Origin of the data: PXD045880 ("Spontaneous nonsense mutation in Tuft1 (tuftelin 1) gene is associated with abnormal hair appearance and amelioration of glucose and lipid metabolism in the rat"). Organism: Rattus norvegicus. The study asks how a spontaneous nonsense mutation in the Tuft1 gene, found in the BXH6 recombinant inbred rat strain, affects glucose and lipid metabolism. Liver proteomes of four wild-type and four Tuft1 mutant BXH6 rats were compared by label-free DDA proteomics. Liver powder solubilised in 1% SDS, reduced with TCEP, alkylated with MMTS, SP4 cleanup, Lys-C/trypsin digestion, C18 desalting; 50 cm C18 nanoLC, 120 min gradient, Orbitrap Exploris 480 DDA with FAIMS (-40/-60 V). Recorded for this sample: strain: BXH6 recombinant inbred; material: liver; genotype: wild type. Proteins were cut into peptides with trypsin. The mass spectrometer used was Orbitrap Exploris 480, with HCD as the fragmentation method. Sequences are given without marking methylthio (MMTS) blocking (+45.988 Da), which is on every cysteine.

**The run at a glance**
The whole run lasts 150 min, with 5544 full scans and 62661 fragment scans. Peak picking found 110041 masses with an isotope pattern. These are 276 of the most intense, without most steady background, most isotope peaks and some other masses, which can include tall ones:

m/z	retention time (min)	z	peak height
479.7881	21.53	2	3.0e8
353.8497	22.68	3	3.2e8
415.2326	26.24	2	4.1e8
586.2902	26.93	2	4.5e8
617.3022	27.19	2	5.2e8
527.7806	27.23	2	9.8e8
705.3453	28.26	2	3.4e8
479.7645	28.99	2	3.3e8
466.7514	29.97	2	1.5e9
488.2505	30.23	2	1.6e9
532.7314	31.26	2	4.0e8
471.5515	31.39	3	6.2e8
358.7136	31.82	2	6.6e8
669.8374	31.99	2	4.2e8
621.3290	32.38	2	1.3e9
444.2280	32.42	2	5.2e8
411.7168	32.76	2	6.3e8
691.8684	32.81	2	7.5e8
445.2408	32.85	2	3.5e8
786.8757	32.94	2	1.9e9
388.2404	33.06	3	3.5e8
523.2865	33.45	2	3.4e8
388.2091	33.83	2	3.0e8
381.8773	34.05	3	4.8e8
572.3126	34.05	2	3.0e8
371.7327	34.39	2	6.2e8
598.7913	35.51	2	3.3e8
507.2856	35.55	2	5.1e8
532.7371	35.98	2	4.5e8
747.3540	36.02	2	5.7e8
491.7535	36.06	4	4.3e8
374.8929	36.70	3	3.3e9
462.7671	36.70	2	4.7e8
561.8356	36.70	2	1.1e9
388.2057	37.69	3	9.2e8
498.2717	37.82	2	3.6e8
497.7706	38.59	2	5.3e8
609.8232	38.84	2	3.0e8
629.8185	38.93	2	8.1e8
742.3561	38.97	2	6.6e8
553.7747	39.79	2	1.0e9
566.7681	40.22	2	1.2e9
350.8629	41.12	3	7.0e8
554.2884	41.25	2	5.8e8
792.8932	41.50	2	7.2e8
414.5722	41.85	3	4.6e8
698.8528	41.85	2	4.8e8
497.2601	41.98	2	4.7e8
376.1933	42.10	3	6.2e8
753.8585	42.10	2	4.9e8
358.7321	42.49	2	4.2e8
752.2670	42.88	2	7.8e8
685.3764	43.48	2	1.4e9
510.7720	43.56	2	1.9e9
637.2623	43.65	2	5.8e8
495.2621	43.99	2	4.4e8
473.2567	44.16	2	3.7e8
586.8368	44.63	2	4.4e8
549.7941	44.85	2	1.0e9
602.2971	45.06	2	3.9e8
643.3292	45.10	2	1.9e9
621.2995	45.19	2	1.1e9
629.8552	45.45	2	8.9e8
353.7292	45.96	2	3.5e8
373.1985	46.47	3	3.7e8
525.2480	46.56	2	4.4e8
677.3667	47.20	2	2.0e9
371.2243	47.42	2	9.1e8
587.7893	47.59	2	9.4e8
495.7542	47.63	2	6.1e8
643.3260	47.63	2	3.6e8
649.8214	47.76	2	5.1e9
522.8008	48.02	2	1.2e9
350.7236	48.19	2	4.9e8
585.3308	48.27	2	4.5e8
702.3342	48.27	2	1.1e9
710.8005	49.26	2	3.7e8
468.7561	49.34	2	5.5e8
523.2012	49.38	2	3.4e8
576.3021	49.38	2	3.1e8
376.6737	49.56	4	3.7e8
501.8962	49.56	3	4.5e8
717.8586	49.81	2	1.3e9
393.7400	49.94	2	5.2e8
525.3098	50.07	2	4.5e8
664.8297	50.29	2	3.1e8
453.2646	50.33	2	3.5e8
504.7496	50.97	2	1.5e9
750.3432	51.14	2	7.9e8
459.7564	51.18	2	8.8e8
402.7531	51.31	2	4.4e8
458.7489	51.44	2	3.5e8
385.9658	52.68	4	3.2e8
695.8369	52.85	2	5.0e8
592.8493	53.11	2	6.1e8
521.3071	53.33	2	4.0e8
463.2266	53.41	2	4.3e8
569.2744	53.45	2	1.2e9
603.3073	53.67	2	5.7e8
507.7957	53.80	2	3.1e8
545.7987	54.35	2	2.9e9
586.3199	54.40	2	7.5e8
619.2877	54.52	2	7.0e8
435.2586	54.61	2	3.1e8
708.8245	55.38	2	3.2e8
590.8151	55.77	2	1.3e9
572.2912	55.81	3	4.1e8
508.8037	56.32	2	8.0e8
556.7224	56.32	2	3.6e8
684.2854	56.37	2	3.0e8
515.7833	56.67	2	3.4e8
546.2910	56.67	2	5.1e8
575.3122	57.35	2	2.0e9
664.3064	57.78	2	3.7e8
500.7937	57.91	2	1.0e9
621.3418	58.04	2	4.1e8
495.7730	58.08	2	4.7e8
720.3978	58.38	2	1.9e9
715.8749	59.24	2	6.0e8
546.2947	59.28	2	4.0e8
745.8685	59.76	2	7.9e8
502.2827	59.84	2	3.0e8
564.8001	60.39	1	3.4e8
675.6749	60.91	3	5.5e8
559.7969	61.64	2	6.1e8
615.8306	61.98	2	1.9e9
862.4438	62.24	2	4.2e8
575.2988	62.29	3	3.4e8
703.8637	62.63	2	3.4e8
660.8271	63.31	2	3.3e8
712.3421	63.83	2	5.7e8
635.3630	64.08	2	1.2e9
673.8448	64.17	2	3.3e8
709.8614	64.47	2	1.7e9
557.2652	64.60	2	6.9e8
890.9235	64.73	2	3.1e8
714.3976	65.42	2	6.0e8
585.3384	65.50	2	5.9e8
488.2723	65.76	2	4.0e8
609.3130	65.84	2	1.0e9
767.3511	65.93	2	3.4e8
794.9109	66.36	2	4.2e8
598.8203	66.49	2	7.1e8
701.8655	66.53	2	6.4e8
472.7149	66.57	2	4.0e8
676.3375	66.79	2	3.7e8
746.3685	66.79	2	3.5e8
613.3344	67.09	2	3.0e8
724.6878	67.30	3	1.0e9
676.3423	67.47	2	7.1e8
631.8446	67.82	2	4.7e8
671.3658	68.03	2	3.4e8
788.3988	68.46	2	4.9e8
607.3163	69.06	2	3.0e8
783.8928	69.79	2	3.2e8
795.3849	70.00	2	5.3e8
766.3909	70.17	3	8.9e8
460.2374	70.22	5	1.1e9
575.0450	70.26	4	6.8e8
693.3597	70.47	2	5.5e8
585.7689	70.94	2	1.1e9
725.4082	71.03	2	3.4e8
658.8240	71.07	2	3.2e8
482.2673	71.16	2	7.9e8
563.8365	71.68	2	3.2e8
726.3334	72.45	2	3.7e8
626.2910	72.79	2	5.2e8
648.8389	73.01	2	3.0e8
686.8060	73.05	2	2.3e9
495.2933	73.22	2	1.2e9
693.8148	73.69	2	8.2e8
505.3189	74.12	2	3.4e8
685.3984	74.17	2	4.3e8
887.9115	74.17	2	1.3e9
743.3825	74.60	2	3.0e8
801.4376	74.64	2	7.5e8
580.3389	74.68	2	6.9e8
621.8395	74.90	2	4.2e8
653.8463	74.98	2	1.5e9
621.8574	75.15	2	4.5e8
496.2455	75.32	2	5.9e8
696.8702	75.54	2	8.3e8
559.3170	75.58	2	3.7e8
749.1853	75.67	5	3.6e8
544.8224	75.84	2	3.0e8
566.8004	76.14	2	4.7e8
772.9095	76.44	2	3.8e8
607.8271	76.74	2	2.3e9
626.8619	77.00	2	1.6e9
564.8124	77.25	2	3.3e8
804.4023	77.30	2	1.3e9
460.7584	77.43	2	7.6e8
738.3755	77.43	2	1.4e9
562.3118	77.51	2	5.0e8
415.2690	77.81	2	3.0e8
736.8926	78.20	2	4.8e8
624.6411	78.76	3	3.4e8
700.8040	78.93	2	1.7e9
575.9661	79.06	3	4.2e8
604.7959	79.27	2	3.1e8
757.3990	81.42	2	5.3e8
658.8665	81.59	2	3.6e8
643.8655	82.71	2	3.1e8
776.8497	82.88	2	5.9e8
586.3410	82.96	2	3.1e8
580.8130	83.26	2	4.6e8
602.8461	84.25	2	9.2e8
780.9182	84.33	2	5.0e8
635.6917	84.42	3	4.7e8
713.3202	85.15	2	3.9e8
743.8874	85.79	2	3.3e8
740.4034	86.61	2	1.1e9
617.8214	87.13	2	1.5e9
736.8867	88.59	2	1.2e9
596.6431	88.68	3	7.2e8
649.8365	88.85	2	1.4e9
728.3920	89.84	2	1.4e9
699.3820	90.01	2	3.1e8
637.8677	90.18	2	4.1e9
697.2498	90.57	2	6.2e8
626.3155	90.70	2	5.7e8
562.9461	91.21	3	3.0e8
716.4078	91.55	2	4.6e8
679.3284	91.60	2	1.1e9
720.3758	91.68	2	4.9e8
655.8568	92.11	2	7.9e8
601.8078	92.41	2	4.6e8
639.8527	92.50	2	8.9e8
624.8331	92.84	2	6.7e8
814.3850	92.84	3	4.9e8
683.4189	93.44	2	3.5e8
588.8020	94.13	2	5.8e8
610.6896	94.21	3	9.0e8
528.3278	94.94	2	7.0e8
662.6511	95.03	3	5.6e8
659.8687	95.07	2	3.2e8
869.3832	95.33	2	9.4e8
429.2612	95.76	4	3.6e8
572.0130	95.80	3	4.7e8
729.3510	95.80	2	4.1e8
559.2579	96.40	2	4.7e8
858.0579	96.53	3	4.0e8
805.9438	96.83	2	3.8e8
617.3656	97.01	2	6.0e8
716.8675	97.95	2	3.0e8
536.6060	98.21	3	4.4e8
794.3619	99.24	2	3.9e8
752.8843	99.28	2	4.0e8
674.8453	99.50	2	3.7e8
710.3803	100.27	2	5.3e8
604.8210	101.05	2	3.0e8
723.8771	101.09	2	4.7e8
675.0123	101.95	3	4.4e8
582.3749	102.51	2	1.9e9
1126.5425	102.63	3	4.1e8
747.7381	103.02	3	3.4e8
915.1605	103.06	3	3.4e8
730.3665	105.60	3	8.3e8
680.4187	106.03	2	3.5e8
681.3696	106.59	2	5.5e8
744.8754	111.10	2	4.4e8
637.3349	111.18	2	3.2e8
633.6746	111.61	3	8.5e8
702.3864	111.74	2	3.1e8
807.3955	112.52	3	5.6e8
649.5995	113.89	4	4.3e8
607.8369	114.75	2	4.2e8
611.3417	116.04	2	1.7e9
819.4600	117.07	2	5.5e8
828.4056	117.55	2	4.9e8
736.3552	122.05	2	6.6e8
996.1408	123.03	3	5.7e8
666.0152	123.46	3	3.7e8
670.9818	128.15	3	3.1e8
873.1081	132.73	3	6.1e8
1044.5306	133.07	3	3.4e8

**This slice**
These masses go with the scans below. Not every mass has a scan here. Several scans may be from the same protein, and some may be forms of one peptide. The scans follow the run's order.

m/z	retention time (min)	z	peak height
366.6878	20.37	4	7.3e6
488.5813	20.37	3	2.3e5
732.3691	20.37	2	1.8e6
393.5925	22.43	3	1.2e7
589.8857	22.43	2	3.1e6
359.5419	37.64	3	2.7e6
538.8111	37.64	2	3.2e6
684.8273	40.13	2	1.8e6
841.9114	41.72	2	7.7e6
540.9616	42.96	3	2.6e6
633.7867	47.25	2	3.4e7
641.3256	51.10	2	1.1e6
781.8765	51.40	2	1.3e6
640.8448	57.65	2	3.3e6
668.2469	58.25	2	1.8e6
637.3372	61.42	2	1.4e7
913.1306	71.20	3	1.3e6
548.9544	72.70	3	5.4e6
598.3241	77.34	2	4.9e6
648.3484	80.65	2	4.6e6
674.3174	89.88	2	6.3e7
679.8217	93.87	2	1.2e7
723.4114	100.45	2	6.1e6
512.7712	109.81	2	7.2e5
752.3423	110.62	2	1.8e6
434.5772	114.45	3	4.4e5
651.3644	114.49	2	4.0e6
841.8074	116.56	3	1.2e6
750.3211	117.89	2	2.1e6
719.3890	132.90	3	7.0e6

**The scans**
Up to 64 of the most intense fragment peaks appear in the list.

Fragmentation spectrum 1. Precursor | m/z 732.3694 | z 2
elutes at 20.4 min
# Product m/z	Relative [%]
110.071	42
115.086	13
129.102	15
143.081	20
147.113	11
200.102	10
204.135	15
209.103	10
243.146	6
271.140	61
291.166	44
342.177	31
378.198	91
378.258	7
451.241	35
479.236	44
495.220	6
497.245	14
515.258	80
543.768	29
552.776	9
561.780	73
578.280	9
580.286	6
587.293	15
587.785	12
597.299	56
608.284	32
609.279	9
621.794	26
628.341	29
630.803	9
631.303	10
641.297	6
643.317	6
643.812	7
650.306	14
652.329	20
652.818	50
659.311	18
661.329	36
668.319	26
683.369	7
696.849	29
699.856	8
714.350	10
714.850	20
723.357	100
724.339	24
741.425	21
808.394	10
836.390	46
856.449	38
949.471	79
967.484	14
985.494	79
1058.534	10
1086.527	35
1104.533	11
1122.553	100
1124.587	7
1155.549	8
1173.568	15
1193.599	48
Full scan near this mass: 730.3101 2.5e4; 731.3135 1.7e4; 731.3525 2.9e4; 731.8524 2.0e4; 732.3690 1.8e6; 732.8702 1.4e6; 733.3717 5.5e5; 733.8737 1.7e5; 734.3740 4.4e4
Best candidate: AAQAHEDIIHSSGK
Estimated probability: 99%
Fragment matches:
147.113,y1
204.135,y2
291.166,y3
378.198,y4
515.258,y5
628.341,y6
741.425,y7
856.449,y8
985.494,y9
1122.553,y10
561.780,y10^2
1193.599,y11
597.299,y11^2
661.329,y12^2
696.849,y13^2
143.081,b2
271.140,b3
342.177,b4
479.236,b5
608.284,b6
836.390,b8
949.471,b9
1086.527,b10
543.768,b10^2
1173.568,b11
630.803,b12^2
659.311,b13^2
129.102,y1-18
497.245,y5-18
967.484,y9-18
1104.533,y10-18
552.776,y10-18^2
652.329,y12-18^2
652.818,y12-17^2
1155.549,b11-18
578.280,b11-18^2
621.794,b12-18^2
650.306,b13-18^2
115.086,a2
243.146,a3
451.241,a5
580.286,a6
808.394,a8
1058.534,a10
723.357,prec-18^2
200.102,internal-AQ
209.103,internal-AH
495.220,internal-HEDI
110.071,Imm-H
631.303,b12^2 iso1

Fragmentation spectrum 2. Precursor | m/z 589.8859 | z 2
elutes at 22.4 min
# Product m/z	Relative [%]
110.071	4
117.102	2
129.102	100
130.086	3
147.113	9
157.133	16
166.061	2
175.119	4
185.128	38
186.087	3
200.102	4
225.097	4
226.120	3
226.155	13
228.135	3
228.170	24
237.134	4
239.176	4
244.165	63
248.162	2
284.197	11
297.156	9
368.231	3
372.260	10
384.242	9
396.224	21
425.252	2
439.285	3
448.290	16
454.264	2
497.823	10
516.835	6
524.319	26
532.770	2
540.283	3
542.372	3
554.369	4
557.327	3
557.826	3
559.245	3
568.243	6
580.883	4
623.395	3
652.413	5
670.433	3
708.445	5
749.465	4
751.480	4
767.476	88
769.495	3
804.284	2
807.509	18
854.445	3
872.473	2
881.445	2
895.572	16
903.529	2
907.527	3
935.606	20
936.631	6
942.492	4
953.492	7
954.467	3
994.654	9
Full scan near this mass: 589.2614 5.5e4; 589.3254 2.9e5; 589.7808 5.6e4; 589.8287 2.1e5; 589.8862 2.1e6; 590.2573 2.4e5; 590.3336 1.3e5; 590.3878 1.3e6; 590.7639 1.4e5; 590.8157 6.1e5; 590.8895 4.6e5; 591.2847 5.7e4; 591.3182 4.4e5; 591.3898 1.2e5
Best candidate: ALVKPQAVKPK
Estimated probability: 99%
Fragment matches:
147.113,y1
244.165,y2
372.260,y3
767.476,y7
384.242,y7^2
895.572,y8
448.290,y8^2
497.823,y9^2
554.369,y10^2
185.128,b2
284.197,b3
708.445,b7
807.509,b8
935.606,b9
516.835,b10^2
129.102,y1-18
130.086,y1-17
226.155,y2-18
157.133,a2
580.883,prec-18^2
200.102,internal-QA
226.120,internal-PQ
228.170,internal-VK
297.156,internal-PQA
396.224,internal-PQAV
425.252,internal-KPQA
524.319,internal-PQAVK

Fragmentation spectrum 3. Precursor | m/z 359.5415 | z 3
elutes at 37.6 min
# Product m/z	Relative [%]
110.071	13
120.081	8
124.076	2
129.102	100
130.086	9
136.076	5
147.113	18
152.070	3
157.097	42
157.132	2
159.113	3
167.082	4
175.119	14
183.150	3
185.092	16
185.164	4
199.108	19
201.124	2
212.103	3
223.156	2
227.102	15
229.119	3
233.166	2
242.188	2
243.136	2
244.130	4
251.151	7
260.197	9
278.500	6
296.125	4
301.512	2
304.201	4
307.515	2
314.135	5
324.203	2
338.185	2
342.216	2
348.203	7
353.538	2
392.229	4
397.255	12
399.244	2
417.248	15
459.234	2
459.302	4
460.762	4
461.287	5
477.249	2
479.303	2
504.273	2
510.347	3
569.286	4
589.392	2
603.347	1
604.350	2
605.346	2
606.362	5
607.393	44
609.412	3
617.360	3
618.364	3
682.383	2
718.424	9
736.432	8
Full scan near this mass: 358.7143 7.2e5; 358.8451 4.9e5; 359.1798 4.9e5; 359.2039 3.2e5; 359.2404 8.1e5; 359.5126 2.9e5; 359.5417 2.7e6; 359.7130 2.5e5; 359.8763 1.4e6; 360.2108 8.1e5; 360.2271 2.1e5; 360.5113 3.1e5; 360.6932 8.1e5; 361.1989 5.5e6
Best candidate: GVSPEPIHLK
Estimated probability: 99%
Fragment matches:
147.113,y1
260.197,y2
397.255,y3
607.393,y5
304.201,y5^2
736.432,y6
417.248,y7^2
278.500,y7^3
460.762,y8^2
157.097,b2
244.130,b3
130.086,y1-17
242.188,y2-18
718.424,y6-18
129.102,a2
353.538,prec-18^3
167.082,internal-SP-18
185.092,internal-SP
199.108,internal-PE-28
223.156,internal-IH-28
227.102,internal-PE
251.151,internal-IH
296.125,internal-SPE-18
314.135,internal-SPE
348.203,internal-PIH
461.287,internal-PIHL
110.071,Imm-H

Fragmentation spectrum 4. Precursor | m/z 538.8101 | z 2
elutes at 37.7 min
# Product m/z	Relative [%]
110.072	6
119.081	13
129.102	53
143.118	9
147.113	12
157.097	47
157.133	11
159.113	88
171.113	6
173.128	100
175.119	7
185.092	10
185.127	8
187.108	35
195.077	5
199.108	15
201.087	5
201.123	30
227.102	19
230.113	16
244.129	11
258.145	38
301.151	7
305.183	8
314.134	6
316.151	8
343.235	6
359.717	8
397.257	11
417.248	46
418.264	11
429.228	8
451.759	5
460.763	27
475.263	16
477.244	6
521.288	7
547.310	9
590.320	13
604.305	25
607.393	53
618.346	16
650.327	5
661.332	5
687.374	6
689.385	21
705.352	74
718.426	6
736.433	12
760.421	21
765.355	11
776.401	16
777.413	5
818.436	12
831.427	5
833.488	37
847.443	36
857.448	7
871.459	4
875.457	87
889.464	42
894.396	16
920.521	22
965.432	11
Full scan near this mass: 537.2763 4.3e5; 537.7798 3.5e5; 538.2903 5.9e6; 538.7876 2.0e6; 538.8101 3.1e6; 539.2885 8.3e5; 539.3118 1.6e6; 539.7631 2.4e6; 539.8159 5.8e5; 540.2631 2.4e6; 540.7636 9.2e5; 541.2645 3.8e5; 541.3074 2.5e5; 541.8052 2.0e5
Same neutral mass as scan 3, in a different charge state and at about the same time. The peaks in common include that scan's b2, b3, y1, y3, y5, y6, y7^2 and y8^2.
Best candidate: GVSPEPIHLK
Estimated probability: 99%
Fragment matches:
147.113,y1
397.257,y3
607.393,y5
736.433,y6
833.488,y7
417.248,y7^2
920.521,y8
460.763,y8^2
157.097,b2
244.129,b3
718.426,y6-18
359.717,y6-18^2
451.759,y8-18^2
129.102,a2
314.134,internal-SPE
477.244,internal-EPIH
110.072,Imm-H

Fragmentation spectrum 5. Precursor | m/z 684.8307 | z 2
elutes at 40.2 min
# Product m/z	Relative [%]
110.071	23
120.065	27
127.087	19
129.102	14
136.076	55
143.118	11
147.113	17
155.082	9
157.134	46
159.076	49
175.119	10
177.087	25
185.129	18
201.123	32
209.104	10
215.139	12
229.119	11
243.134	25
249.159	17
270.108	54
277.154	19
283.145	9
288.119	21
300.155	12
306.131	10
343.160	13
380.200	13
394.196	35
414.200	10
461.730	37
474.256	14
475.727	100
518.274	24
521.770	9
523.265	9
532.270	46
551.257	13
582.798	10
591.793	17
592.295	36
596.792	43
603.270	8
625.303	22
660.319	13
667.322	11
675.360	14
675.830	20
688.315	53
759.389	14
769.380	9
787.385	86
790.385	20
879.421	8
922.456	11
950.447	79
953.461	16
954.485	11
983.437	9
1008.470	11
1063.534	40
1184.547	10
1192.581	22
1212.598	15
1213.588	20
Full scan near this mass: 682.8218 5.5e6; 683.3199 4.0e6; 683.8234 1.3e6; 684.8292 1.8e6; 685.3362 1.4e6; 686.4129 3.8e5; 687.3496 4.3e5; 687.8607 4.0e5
Best candidate: unknown

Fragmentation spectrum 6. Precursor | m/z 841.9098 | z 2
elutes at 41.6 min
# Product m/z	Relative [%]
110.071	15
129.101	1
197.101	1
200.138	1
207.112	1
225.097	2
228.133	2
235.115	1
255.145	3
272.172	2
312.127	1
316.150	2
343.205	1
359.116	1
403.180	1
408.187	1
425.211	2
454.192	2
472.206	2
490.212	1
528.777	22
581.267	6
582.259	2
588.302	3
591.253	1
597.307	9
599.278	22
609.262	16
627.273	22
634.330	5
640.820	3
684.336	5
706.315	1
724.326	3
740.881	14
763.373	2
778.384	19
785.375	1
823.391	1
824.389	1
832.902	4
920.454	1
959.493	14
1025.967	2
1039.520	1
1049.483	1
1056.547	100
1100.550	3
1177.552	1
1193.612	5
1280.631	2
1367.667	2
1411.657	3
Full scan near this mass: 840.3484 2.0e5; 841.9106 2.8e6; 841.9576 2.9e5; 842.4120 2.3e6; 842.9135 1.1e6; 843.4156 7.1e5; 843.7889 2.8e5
Best candidate: SDISSHPPVEGAYAPR
Estimated probability: 99%
Fragment matches:
272.172,y2
343.205,y3
634.330,y6
763.373,y7
959.493,y9
1056.547,y10
528.777,y10^2
1193.612,y11
597.307,y11^2
1280.631,y12
640.820,y12^2
1367.667,y13
684.336,y13^2
740.881,y14^2
316.150,b3
403.180,b4
490.212,b5
627.273,b6
724.326,b7
920.454,b9
1049.483,b10
1177.552,b12
1411.657,b14
255.145,y2-17
1039.520,y10-17
588.302,y11-18^2
472.206,b5-18
609.262,b6-18
599.278,a6
832.902,prec-18^2
197.101,internal-SH-28
225.097,internal-SH
312.127,internal-SSH
425.211,internal-ISSH
110.071,Imm-H

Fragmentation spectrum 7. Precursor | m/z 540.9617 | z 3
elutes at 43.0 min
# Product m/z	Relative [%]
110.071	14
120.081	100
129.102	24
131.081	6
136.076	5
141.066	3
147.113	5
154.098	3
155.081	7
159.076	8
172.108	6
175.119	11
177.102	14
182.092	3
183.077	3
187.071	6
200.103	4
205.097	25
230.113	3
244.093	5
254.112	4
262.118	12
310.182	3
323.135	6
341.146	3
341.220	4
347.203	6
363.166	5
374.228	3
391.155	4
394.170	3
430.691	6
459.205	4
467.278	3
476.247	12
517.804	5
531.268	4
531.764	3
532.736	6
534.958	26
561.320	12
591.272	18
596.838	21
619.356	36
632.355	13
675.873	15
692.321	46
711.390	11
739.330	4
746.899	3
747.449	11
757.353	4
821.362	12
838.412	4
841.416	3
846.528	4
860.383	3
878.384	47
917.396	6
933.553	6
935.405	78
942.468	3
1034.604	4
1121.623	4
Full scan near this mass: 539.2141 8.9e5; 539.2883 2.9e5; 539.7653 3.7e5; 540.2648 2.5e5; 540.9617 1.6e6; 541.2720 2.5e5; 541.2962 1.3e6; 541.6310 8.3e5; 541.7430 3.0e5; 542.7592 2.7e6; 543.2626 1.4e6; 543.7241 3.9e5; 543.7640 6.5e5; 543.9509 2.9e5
Best candidate: QAASAASTSVKPIFSR
Estimated probability: 99%
Fragment matches:
175.119,y1
619.356,y5
310.182,y5^2
747.449,y6
374.228,y6^2
846.528,y7
933.553,y8
467.278,y8^2
1034.604,y9
517.804,y9^2
1121.623,y10
561.320,y10^2
596.838,y11^2
632.355,y12^2
675.873,y13^2
711.390,y14^2
200.103,b2
182.092,b2-18
183.077,b2-17
254.112,b3-17
341.146,b4-17
757.353,b9-18
172.108,a2
534.958,prec-18^3
131.081,internal-AS-28
141.066,internal-AS-18
159.076,internal-AS
230.113,internal-AAS
120.081,Imm-F

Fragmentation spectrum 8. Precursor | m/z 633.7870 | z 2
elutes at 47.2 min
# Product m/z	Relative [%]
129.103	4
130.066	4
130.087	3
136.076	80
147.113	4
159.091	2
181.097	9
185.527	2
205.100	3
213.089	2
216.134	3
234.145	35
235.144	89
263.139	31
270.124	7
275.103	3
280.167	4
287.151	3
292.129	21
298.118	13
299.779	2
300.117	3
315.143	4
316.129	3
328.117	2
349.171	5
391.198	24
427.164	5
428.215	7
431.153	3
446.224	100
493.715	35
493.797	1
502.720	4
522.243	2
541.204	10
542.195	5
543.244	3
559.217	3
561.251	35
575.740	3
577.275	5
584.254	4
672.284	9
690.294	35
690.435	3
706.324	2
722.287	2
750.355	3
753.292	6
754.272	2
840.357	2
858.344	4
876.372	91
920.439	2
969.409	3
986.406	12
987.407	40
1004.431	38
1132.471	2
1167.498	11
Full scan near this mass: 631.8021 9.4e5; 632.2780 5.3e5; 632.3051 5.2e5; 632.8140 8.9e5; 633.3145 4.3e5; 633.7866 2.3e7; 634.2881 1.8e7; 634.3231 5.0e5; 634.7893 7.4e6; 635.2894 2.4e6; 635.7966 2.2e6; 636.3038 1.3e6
Best candidate: VYQWEDPDSK
Estimated probability: 99%
Fragment matches:
147.113,y1
234.145,y2
349.171,y3
446.224,y4
561.251,y5
690.294,y6
876.372,y7
1004.431,y8
502.720,y8^2
1167.498,y9
584.254,y9^2
263.139,b2
391.198,b3
577.275,b4
706.324,b5
129.103,y1-18
130.087,y1-17
216.134,y2-18
428.215,y4-18
543.244,y5-18
672.284,y6-18
987.407,y8-17
493.715,y8-18^2
575.740,y9-17^2
235.144,a2
213.089,internal-DP
287.151,internal-QW-28
292.129,internal-YQ
298.118,internal-WE-18
300.117,internal-PDS
315.143,internal-QW
316.129,internal-WE
328.117,internal-DPD
431.153,internal-WED
559.217,internal-QWED
136.076,Imm-Y
159.091,Imm-W

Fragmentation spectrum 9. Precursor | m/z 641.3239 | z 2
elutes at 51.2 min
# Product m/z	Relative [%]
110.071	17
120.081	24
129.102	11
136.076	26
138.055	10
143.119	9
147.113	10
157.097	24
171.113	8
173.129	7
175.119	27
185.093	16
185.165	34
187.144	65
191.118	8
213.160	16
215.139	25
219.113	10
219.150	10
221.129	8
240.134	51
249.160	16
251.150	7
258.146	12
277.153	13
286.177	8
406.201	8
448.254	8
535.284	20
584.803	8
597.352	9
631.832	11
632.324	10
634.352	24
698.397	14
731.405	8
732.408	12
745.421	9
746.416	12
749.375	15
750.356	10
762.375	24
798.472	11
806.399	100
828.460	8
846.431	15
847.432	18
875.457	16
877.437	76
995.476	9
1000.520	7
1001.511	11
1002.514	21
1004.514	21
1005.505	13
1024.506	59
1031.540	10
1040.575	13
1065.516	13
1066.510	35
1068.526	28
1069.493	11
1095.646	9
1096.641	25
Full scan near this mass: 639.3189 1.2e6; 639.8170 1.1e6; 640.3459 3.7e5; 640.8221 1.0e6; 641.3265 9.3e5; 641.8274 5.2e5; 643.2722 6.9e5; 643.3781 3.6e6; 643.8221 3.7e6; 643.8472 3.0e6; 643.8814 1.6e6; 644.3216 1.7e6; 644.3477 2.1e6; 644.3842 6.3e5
Best candidate: GTVFAGDVSSSVR
Estimated probability: 99%
Fragment matches:
175.119,y1
448.254,y4
535.284,y5
634.352,y6
749.375,y7
806.399,y8
877.437,y9
1024.506,y10
258.146,b3
240.134,b3-18
632.324,prec-18^2
120.081,Imm-F

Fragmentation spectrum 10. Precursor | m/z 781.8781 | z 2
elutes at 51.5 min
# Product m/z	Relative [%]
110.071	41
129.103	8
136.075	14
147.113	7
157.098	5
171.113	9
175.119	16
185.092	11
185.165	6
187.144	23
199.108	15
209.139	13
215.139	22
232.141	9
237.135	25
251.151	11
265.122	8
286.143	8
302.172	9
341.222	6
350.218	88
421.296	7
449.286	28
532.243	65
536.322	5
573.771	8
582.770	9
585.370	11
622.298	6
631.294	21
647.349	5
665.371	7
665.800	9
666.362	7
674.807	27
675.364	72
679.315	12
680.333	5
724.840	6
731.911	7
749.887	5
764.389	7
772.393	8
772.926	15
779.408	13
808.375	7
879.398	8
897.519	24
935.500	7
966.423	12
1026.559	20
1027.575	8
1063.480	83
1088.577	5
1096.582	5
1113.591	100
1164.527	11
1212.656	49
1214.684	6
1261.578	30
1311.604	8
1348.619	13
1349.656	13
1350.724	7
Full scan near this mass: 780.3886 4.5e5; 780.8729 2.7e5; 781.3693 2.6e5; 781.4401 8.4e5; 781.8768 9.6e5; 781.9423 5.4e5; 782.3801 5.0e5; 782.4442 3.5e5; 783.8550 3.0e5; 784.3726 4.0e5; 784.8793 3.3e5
Best candidate: TLSPTPSAEGFQDGR
Estimated probability: 99%
Fragment matches:
175.119,y1
232.141,y2
622.298,y5
679.315,y6
879.398,y8
966.423,y9
1063.480,y10
532.243,y10^2
1164.527,y11
582.770,y11^2
1261.578,y12
631.294,y12^2
1348.619,y13
674.807,y13^2
215.139,b2
302.172,b3
573.771,y11-18^2
665.800,y13-18^2
187.144,a2

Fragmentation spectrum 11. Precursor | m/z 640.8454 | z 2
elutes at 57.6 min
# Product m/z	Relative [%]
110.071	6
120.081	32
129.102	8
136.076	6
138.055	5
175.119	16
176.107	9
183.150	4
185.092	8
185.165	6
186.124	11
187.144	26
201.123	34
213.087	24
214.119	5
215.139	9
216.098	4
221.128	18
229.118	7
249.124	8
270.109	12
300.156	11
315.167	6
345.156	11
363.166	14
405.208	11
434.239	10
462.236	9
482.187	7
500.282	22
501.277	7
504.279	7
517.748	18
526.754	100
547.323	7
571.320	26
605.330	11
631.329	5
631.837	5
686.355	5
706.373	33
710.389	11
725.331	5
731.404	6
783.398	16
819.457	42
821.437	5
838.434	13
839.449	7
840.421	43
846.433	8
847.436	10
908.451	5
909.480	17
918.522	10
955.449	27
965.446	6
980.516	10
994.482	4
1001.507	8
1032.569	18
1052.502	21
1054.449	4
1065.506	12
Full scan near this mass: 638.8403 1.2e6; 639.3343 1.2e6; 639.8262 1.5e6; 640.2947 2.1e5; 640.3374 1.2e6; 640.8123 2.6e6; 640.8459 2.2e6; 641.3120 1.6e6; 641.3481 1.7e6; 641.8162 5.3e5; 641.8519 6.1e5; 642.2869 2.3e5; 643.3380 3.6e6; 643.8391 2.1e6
Best candidate: FTNVLTTVGSNK
Estimated probability: 99%
Fragment matches:
405.208,y4
504.279,y5
605.330,y6
706.373,y7
819.457,y8
918.522,y9
1032.569,y10
249.124,b2
363.166,b3
462.236,b4
129.102,y1-18
345.156,b3-18
221.128,a2
434.239,a4
631.837,prec-18^2
315.167,internal-TNV
120.081,Imm-F
Probable second peptide in the scan: ADLAAQYTTIGR, charge 2, m/z 640.34; its peaks: y1 175.119, b3 300.156, y5 547.323, y8 909.480, y9 980.516

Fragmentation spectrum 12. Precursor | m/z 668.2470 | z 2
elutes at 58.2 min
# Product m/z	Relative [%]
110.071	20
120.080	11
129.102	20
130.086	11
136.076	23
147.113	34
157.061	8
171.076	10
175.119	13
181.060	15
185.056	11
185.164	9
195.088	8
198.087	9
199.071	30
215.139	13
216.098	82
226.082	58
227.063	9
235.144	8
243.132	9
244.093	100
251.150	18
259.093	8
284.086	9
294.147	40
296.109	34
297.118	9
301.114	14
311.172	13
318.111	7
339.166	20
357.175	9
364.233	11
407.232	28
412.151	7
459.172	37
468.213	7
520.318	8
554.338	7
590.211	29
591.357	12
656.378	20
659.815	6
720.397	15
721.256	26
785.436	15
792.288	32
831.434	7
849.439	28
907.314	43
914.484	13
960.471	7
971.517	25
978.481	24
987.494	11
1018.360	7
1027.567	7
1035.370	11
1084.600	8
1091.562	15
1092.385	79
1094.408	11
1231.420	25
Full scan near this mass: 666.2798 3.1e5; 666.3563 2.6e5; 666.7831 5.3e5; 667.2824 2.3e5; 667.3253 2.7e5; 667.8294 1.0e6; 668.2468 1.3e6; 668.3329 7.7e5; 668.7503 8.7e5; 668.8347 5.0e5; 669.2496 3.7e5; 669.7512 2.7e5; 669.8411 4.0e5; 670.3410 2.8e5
Best candidate: NEGQDAMMYCK
Estimated probability: 99%
Fragment matches:
147.113,y1
296.109,y2
459.172,y3
590.211,y4
721.256,y5
792.288,y6
907.314,y7
1035.370,y8
1092.385,y9
244.093,b2
301.114,b3
129.102,y1-18
130.086,y1-17
1018.360,y8-17
226.082,b2-18
227.063,b2-17
284.086,b3-17
412.151,b4-17
216.098,a2
318.111,internal-DAM
136.076,Imm-Y
Probable second peptide in the scan: ENLEEEAIIM(ox)K, charge 2, m/z 667.83; its peaks: y2 294.147, b3 357.175, y3 407.232, y4 520.318, y6 720.397, y7 849.439, y8 978.481, y9 1091.562

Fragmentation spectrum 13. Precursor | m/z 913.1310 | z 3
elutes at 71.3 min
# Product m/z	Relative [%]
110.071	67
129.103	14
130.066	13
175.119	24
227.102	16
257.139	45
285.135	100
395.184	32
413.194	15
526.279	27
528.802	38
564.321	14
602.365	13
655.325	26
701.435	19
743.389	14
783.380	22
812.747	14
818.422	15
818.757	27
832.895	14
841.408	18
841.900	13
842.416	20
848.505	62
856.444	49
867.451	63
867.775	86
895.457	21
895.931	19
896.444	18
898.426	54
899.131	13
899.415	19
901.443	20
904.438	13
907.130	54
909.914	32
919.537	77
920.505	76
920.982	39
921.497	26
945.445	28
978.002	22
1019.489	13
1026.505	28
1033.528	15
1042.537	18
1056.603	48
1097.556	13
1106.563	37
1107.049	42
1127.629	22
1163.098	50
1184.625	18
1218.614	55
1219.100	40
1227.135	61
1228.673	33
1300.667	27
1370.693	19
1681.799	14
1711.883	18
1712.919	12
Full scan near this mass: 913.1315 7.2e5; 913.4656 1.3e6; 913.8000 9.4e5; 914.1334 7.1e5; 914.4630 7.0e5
Best candidate: HFQLEQDKPEEQTAHAFVNVLTR
Estimated probability: 99%
Fragment matches:
175.119,y1
602.365,y5
701.435,y6
848.505,y7
919.537,y8
1056.603,y9
528.802,y9^2
1127.629,y10
564.321,y10^2
1228.673,y11
743.389,y13^2
1711.883,y15
856.444,y15^2
920.505,y16^2
978.002,y17^2
1106.563,y19^2
1163.098,y20^2
1227.135,y21^2
818.422,y21^3
1300.667,y22^2
285.135,b2
413.194,b3
526.279,b4
655.325,b5
783.380,b6
1026.505,b8
1681.799,b14
841.408,b14^2
909.914,b15^2
945.445,b16^2
1033.528,y18-17^2
1097.556,y19-18^2
1218.614,y21-17^2
395.184,b3-18
832.895,b14-17^2
257.139,a2
907.130,prec-18^3
227.102,internal-PE
110.071,Imm-H
818.757,y21^3 iso1

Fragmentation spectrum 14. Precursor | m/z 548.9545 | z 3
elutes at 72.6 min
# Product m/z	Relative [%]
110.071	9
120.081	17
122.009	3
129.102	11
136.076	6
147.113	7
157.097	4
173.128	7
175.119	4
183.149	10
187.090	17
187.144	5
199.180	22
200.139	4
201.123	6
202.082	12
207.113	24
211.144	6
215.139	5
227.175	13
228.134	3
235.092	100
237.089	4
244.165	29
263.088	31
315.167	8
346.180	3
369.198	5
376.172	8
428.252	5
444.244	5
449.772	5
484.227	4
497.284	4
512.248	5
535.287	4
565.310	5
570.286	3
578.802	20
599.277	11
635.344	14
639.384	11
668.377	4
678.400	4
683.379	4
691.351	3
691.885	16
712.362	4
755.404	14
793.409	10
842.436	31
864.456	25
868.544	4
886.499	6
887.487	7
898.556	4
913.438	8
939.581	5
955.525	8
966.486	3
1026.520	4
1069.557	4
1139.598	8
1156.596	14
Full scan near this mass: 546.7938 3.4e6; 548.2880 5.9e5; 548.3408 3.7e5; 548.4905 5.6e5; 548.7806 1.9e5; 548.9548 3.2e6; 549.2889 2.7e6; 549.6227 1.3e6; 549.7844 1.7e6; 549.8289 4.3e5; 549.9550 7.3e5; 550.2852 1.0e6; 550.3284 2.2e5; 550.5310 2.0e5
Best candidate: CILLSNLSSTSHVPK
Estimated probability: 99%
Fragment matches:
147.113,y1
244.165,y2
668.377,y6
755.404,y7
842.436,y8
955.525,y9
1069.557,y10
535.287,y10^2
1156.596,y11
578.802,y11^2
635.344,y12^2
691.885,y13^2
263.088,b2
376.172,b3
129.102,y1-18
369.198,y7-18^2
570.286,y11-17^2
683.379,y13-17^2
122.009,a1
235.092,a2
173.128,internal-LS-28
199.180,internal-IL-28
200.139,internal-NL-28
201.123,internal-LS
202.082,internal-SN
227.175,internal-IL
228.134,internal-NL
315.167,internal-LSN
428.252,internal-LLSN
110.071,Imm-H

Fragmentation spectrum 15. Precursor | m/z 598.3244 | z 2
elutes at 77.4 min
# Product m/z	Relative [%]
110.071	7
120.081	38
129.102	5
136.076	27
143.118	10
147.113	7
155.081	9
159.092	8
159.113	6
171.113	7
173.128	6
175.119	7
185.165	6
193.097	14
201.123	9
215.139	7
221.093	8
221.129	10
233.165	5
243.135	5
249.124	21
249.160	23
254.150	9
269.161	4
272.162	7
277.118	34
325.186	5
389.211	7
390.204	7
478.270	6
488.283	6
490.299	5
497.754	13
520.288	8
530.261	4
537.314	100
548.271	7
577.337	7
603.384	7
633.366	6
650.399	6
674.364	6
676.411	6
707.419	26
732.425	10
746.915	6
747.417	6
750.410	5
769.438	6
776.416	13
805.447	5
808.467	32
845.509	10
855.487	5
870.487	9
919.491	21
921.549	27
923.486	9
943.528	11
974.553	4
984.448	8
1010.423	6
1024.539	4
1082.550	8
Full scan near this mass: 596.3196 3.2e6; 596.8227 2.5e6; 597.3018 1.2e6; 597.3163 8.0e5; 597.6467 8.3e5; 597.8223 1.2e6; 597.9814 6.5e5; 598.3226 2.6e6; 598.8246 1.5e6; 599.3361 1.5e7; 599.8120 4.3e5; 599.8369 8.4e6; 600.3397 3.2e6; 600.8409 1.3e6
Best candidate: LYNEVVSLMK
Estimated probability: 99%
Fragment matches:
147.113,y1
478.270,y4
577.337,y5
676.411,y6
805.447,y7
919.491,y8
1082.550,y9
129.102,y1-18
249.160,a2
136.076,Imm-Y

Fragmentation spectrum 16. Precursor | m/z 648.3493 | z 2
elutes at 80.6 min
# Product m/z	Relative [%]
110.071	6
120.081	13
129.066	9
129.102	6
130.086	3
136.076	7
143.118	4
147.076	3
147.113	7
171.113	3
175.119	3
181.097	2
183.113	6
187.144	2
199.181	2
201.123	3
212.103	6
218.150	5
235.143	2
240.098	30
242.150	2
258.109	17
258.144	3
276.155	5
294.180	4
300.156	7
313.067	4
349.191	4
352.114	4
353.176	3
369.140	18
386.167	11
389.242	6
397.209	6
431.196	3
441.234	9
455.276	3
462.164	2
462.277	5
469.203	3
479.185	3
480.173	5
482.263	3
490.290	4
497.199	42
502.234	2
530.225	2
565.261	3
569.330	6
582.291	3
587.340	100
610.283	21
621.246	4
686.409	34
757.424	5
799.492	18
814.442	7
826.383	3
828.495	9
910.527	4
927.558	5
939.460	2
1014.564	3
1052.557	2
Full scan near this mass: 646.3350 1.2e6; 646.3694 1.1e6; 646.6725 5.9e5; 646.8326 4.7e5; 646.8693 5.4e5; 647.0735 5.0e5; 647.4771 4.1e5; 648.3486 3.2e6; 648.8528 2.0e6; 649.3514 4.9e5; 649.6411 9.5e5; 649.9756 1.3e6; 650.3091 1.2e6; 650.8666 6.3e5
Best candidate: (pyro)-QQEQLVPTLEK
Estimated probability: 99%
Fragment matches:
147.113,y1
276.155,y2
389.242,y3
490.290,y4
587.340,y5
686.409,y6
799.492,y7
927.558,y8
240.098,b2
369.140,b3
497.199,b4
610.283,b5
129.102,y1-18
130.086,y1-17
258.144,y2-18
569.330,y5-18
910.527,y8-17
455.276,y8-18^2
352.114,b3-17
479.185,b4-18
480.173,b4-17
212.103,a2
469.203,a4
582.291,a5
242.150,internal-QL
258.109,internal-QE
386.167,internal-QEQ
441.234,internal-PTLE

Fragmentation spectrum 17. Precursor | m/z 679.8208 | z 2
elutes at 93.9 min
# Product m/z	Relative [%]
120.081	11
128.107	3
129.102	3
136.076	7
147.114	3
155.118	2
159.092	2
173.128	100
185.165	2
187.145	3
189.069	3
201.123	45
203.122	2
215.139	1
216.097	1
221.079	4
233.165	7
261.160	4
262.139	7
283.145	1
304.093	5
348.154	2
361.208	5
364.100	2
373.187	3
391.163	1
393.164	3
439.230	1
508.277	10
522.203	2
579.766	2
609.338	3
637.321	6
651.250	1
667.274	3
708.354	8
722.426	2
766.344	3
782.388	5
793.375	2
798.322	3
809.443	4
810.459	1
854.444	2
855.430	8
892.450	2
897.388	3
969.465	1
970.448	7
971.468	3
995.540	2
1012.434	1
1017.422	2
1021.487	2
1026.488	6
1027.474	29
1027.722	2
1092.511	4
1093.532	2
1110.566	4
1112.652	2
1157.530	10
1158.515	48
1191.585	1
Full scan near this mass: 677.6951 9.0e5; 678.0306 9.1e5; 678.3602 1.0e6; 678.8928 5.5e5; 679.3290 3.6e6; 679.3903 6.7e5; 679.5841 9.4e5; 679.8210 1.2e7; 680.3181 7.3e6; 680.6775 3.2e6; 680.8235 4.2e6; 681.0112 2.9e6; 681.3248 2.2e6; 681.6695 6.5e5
Best candidate: CVDWSIAVYTR
Estimated probability: 90%
Fragment matches:
439.230,y3
609.338,y5
722.426,y6
809.443,y7
995.540,y8
1110.566,y9
364.100,b3
1093.532,y9-17
221.079,a2
136.076,Imm-Y
159.092,Imm-W
Probable second peptide in the scan: TVMGDFAQFVDK, charge 2, m/z 679.33; its peaks: y1 147.114, b2 201.123, y2 262.139, y3 361.208, y4 508.277, y7 854.444, y8 969.465, y9 1026.488, y10 1157.530

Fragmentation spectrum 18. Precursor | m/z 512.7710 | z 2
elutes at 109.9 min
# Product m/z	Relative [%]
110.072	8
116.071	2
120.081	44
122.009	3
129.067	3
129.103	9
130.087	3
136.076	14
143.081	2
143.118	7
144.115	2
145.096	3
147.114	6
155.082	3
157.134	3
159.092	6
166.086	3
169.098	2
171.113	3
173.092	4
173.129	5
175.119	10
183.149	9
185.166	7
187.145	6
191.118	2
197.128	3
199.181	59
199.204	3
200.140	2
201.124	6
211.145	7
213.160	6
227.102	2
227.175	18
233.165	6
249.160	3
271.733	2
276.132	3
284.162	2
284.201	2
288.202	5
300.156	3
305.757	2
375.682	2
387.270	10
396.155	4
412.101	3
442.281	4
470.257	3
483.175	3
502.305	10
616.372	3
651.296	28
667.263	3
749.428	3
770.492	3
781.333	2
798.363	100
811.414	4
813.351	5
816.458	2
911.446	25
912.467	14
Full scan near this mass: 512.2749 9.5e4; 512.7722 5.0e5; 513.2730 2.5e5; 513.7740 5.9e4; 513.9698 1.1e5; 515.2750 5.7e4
Best candidate: ILFCDVLR
Estimated probability: 99%
Fragment matches:
175.119,y1
288.202,y2
387.270,y3
651.296,y5
798.363,y6
911.446,y7
227.175,b2
781.333,y6-17
199.181,a2
185.166,internal-VL-28
213.160,internal-VL
412.101,internal-FCD
120.081,Imm-F

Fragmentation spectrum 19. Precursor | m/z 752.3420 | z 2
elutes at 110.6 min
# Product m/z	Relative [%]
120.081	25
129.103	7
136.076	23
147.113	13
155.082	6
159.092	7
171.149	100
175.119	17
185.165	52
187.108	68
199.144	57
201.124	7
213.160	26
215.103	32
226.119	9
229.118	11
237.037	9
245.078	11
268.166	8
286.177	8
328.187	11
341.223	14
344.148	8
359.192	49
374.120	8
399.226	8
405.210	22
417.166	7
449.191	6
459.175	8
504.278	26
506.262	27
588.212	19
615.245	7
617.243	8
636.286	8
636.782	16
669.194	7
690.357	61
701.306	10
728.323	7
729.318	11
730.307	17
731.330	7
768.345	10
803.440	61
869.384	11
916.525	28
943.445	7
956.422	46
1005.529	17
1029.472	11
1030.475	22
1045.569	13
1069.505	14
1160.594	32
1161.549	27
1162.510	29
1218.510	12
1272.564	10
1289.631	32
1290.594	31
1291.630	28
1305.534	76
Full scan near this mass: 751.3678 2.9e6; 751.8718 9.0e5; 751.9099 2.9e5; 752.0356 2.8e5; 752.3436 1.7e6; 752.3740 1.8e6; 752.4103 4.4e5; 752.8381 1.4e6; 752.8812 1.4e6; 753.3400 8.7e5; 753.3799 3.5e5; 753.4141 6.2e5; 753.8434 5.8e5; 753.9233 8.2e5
Best candidate: VVSCLSTCIFPDK
Estimated probability: 99%
Fragment matches:
147.113,y1
359.192,y3
506.262,y4
768.345,y6
869.384,y7
956.422,y8
1069.505,y9
1218.510,y10
1305.534,y11
199.144,b2
286.177,b3
129.103,y1-18
268.166,b3-18
417.166,b4-18
171.149,a2
449.191,internal-VSCL
120.081,Imm-F
Probable second peptide in the scan: DVEDEILWVTER, charge 2, m/z 752.38; its peaks: y1 175.119, b2 215.103, b3 344.148, y3 405.210, b4 459.175, y4 504.278, b5 588.212, y5 690.357, y6 803.440, y7 916.525, y8 1045.569, y9 1160.594, y10 1289.631

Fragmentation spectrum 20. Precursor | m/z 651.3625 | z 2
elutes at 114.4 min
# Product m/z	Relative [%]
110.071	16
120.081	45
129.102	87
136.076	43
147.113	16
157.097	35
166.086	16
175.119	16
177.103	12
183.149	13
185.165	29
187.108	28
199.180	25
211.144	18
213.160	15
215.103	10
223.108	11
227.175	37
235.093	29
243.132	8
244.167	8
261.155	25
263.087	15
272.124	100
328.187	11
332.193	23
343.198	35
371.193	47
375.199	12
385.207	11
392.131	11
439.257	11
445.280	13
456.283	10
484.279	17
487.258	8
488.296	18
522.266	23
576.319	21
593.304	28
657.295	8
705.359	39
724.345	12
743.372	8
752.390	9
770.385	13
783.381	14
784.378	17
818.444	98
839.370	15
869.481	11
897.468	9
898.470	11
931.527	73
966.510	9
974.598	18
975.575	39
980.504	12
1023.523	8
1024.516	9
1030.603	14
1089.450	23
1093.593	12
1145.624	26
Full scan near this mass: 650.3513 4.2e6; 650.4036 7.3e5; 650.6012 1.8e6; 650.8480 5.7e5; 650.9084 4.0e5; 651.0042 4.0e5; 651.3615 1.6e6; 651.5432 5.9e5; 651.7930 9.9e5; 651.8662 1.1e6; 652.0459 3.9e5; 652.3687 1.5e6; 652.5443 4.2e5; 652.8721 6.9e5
Best candidate: GVDVIIEMLANK
Estimated probability: 99%
Fragment matches:
147.113,y1
261.155,y2
332.193,y3
445.280,y4
576.319,y5
705.359,y6
818.444,y7
931.527,y8
1030.603,y9
1145.624,y10
157.097,b2
272.124,b3
371.193,b4
484.279,b5
129.102,a2
343.198,a4
456.283,a5
185.165,internal-VI-28
187.108,internal-VD-28
199.180,internal-II-28
213.160,internal-VI
215.103,internal-VD
227.175,internal-II
243.132,internal-IE
328.187,internal-DVI
487.258,internal-IIEM

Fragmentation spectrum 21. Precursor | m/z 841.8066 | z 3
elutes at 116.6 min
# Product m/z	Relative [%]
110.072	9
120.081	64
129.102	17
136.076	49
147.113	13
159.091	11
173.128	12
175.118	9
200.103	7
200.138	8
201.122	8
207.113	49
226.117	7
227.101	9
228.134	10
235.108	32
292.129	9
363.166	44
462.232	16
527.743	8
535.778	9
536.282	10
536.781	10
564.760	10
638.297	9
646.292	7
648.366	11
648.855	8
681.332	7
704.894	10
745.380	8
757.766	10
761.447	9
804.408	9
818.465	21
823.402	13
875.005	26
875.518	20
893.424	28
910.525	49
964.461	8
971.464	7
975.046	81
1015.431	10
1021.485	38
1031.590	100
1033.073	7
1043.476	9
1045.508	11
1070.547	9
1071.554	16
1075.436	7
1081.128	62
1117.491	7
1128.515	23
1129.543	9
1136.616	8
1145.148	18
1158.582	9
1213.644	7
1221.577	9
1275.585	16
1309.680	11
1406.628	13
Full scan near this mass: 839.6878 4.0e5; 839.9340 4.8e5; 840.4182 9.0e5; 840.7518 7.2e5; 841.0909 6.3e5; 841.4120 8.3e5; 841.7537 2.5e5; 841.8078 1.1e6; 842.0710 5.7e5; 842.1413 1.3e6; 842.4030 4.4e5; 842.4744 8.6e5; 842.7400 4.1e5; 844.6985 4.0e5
Best candidate: AYQVLEALNILVSRPNLEEPVR
Estimated probability: 99%
Fragment matches:
175.118,y1
648.366,y11^2
704.894,y12^2
761.447,y13^2
818.465,y14^2
875.005,y15^2
910.525,y16^2
975.046,y17^2
1031.590,y18^2
1081.128,y19^2
1145.148,y20^2
235.108,b2
363.166,b3
462.232,b4
207.113,a2
200.138,internal-QV-28
227.101,internal-EP
228.134,internal-QV
292.129,internal-YQ
136.076,Imm-Y

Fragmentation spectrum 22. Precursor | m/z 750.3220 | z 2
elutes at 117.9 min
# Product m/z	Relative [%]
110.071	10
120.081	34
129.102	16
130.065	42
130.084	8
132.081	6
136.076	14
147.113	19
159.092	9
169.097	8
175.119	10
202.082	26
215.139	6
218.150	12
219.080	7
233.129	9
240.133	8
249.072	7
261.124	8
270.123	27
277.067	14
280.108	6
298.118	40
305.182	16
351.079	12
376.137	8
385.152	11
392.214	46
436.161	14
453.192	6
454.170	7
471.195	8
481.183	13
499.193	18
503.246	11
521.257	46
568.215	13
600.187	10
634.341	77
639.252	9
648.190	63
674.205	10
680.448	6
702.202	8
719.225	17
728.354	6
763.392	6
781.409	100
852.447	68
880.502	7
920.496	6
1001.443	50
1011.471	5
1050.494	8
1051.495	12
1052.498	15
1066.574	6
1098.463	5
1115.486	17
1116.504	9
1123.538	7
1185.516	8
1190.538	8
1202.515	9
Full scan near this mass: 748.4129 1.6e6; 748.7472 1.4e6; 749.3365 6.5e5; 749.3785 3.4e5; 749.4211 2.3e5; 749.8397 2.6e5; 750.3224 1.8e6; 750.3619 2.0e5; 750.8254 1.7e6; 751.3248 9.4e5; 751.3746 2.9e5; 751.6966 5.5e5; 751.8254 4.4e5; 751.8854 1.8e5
Best candidate: (pyro)-QWSNCAFLESSAK
Estimated probability: 99%
Fragment matches:
147.113,y1
218.150,y2
305.182,y3
392.214,y4
521.257,y5
634.341,y6
781.409,y7
852.447,y8
1001.443,y9
1115.486,y10
1202.515,y11
298.118,b2
385.152,b3
499.193,b4
648.190,b5
719.225,b6
129.102,y1-18
130.084,y1-17
503.246,y5-18
763.392,y7-18
1098.463,y10-17
280.108,b2-18
481.183,b4-18
702.202,b6-17
270.123,a2
471.195,a4
202.082,internal-SN
351.079,internal-SNC
120.081,Imm-F
159.092,Imm-W

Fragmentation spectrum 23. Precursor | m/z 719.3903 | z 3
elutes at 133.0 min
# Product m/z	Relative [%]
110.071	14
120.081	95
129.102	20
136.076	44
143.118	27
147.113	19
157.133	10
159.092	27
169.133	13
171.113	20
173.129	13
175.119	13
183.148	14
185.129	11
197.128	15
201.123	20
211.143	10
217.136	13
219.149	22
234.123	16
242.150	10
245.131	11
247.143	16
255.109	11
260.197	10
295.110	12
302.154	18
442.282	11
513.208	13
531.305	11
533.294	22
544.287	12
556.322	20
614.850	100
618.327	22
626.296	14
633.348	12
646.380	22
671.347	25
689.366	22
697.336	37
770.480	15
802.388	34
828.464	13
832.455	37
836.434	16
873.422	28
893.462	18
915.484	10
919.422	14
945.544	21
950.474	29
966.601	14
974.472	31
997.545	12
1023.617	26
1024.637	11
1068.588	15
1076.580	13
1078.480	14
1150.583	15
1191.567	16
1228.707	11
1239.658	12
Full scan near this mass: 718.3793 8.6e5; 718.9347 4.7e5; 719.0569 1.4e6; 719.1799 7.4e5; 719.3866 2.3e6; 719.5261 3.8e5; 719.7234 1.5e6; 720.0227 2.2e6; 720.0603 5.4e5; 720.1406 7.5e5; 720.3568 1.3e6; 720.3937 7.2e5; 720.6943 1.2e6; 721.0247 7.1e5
Best candidate: M(ox)FFALAPVLSLNFASGPMVK
Estimated probability: 90%
Fragment matches:
147.113,y1
531.305,y5
618.327,y6
689.366,y7
836.434,y8
950.474,y9
1150.583,y11
295.110,b2
513.208,b4
626.296,b5
697.336,b6
893.462,b8
129.102,y1-18
671.347,y7-18
120.081,Imm-F

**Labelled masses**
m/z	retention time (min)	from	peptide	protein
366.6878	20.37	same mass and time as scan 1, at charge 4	AAQAHEDIIHSSGK	Cryz
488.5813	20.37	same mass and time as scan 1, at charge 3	AAQAHEDIIHSSGK	Cryz
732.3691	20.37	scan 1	AAQAHEDIIHSSGK	Cryz
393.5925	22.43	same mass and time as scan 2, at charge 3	ALVKPQAVKPK	Rpl29
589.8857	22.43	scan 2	ALVKPQAVKPK	Rpl29
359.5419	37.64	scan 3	GVSPEPIHLK	Dnm1l
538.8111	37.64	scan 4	GVSPEPIHLK	Dnm1l
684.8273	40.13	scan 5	unknown	-
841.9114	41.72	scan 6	SDISSHPPVEGAYAPR	Snd1
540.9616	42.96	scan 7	QAASAASTSVKPIFSR	Ndufa6
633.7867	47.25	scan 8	VYQWEDPDSK	Fasn
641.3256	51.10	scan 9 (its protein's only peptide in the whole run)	GTVFAGDVSSSVR	Adgrl2 (rests on one peptide)
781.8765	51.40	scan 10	TLSPTPSAEGFQDGR	Ablim1
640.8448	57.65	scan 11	FTNVLTTVGSNK	Fam114a1
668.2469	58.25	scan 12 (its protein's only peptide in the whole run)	NEGQDAMMYCK	Nptn (rests on one peptide)
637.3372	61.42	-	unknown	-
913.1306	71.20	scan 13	HFQLEQDKPEEQTAHAFVNVLTR	Fasn
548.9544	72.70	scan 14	CILLSNLSSTSHVPK	Fasn
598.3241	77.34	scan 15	LYNEVVSLMK	Lipa
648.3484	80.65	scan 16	(pyro)-QQEQLVPTLEK	Fasn
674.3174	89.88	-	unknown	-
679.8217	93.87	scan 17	CVDWSIAVYTR	Snd1
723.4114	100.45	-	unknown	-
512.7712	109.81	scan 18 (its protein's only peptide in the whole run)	ILFCDVLR	Plcd1 (rests on one peptide)
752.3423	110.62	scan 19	VVSCLSTCIFPDK	Gfus
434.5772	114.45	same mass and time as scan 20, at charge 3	GVDVIIEMLANK	Cryz
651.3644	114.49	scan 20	GVDVIIEMLANK	Cryz
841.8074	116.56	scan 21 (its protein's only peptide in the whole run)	AYQVLEALNILVSRPNLEEPVR	Ube2l6 (rests on one peptide)
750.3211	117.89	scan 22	(pyro)-QWSNCAFLESSAK	Rap1b
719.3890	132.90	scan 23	M(ox)FFALAPVLSLNFASGPMVK	Lipa

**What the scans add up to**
- Scans 1 and 20: 2 peptides of Quinone oxidoreductase (Cryz, Q6AYT0). These scans cover residues 217-228 and 308-321 of its 329 residues.
- Scans 6 and 17: 2 peptides of Staphylococcal nuclease domain-containing protein 1 (Snd1, Q66X93). These scans cover residues 295-305 and 715-730 of its 909 residues.
- Scans 8, 13, 14 and 16: 4 peptides of Fatty acid synthase (Fasn, P12785). These scans cover residues 958-967, 1107-1117, 1464-1478 and 1509-1531 of its 2505 residues.
- Scans 15 and 23: 2 peptides of Lysosomal acid lipase/cholesteryl ester hydrolase (Lipa, Q64194). These scans cover residues 194-213 and 385-394 of its 397 residues.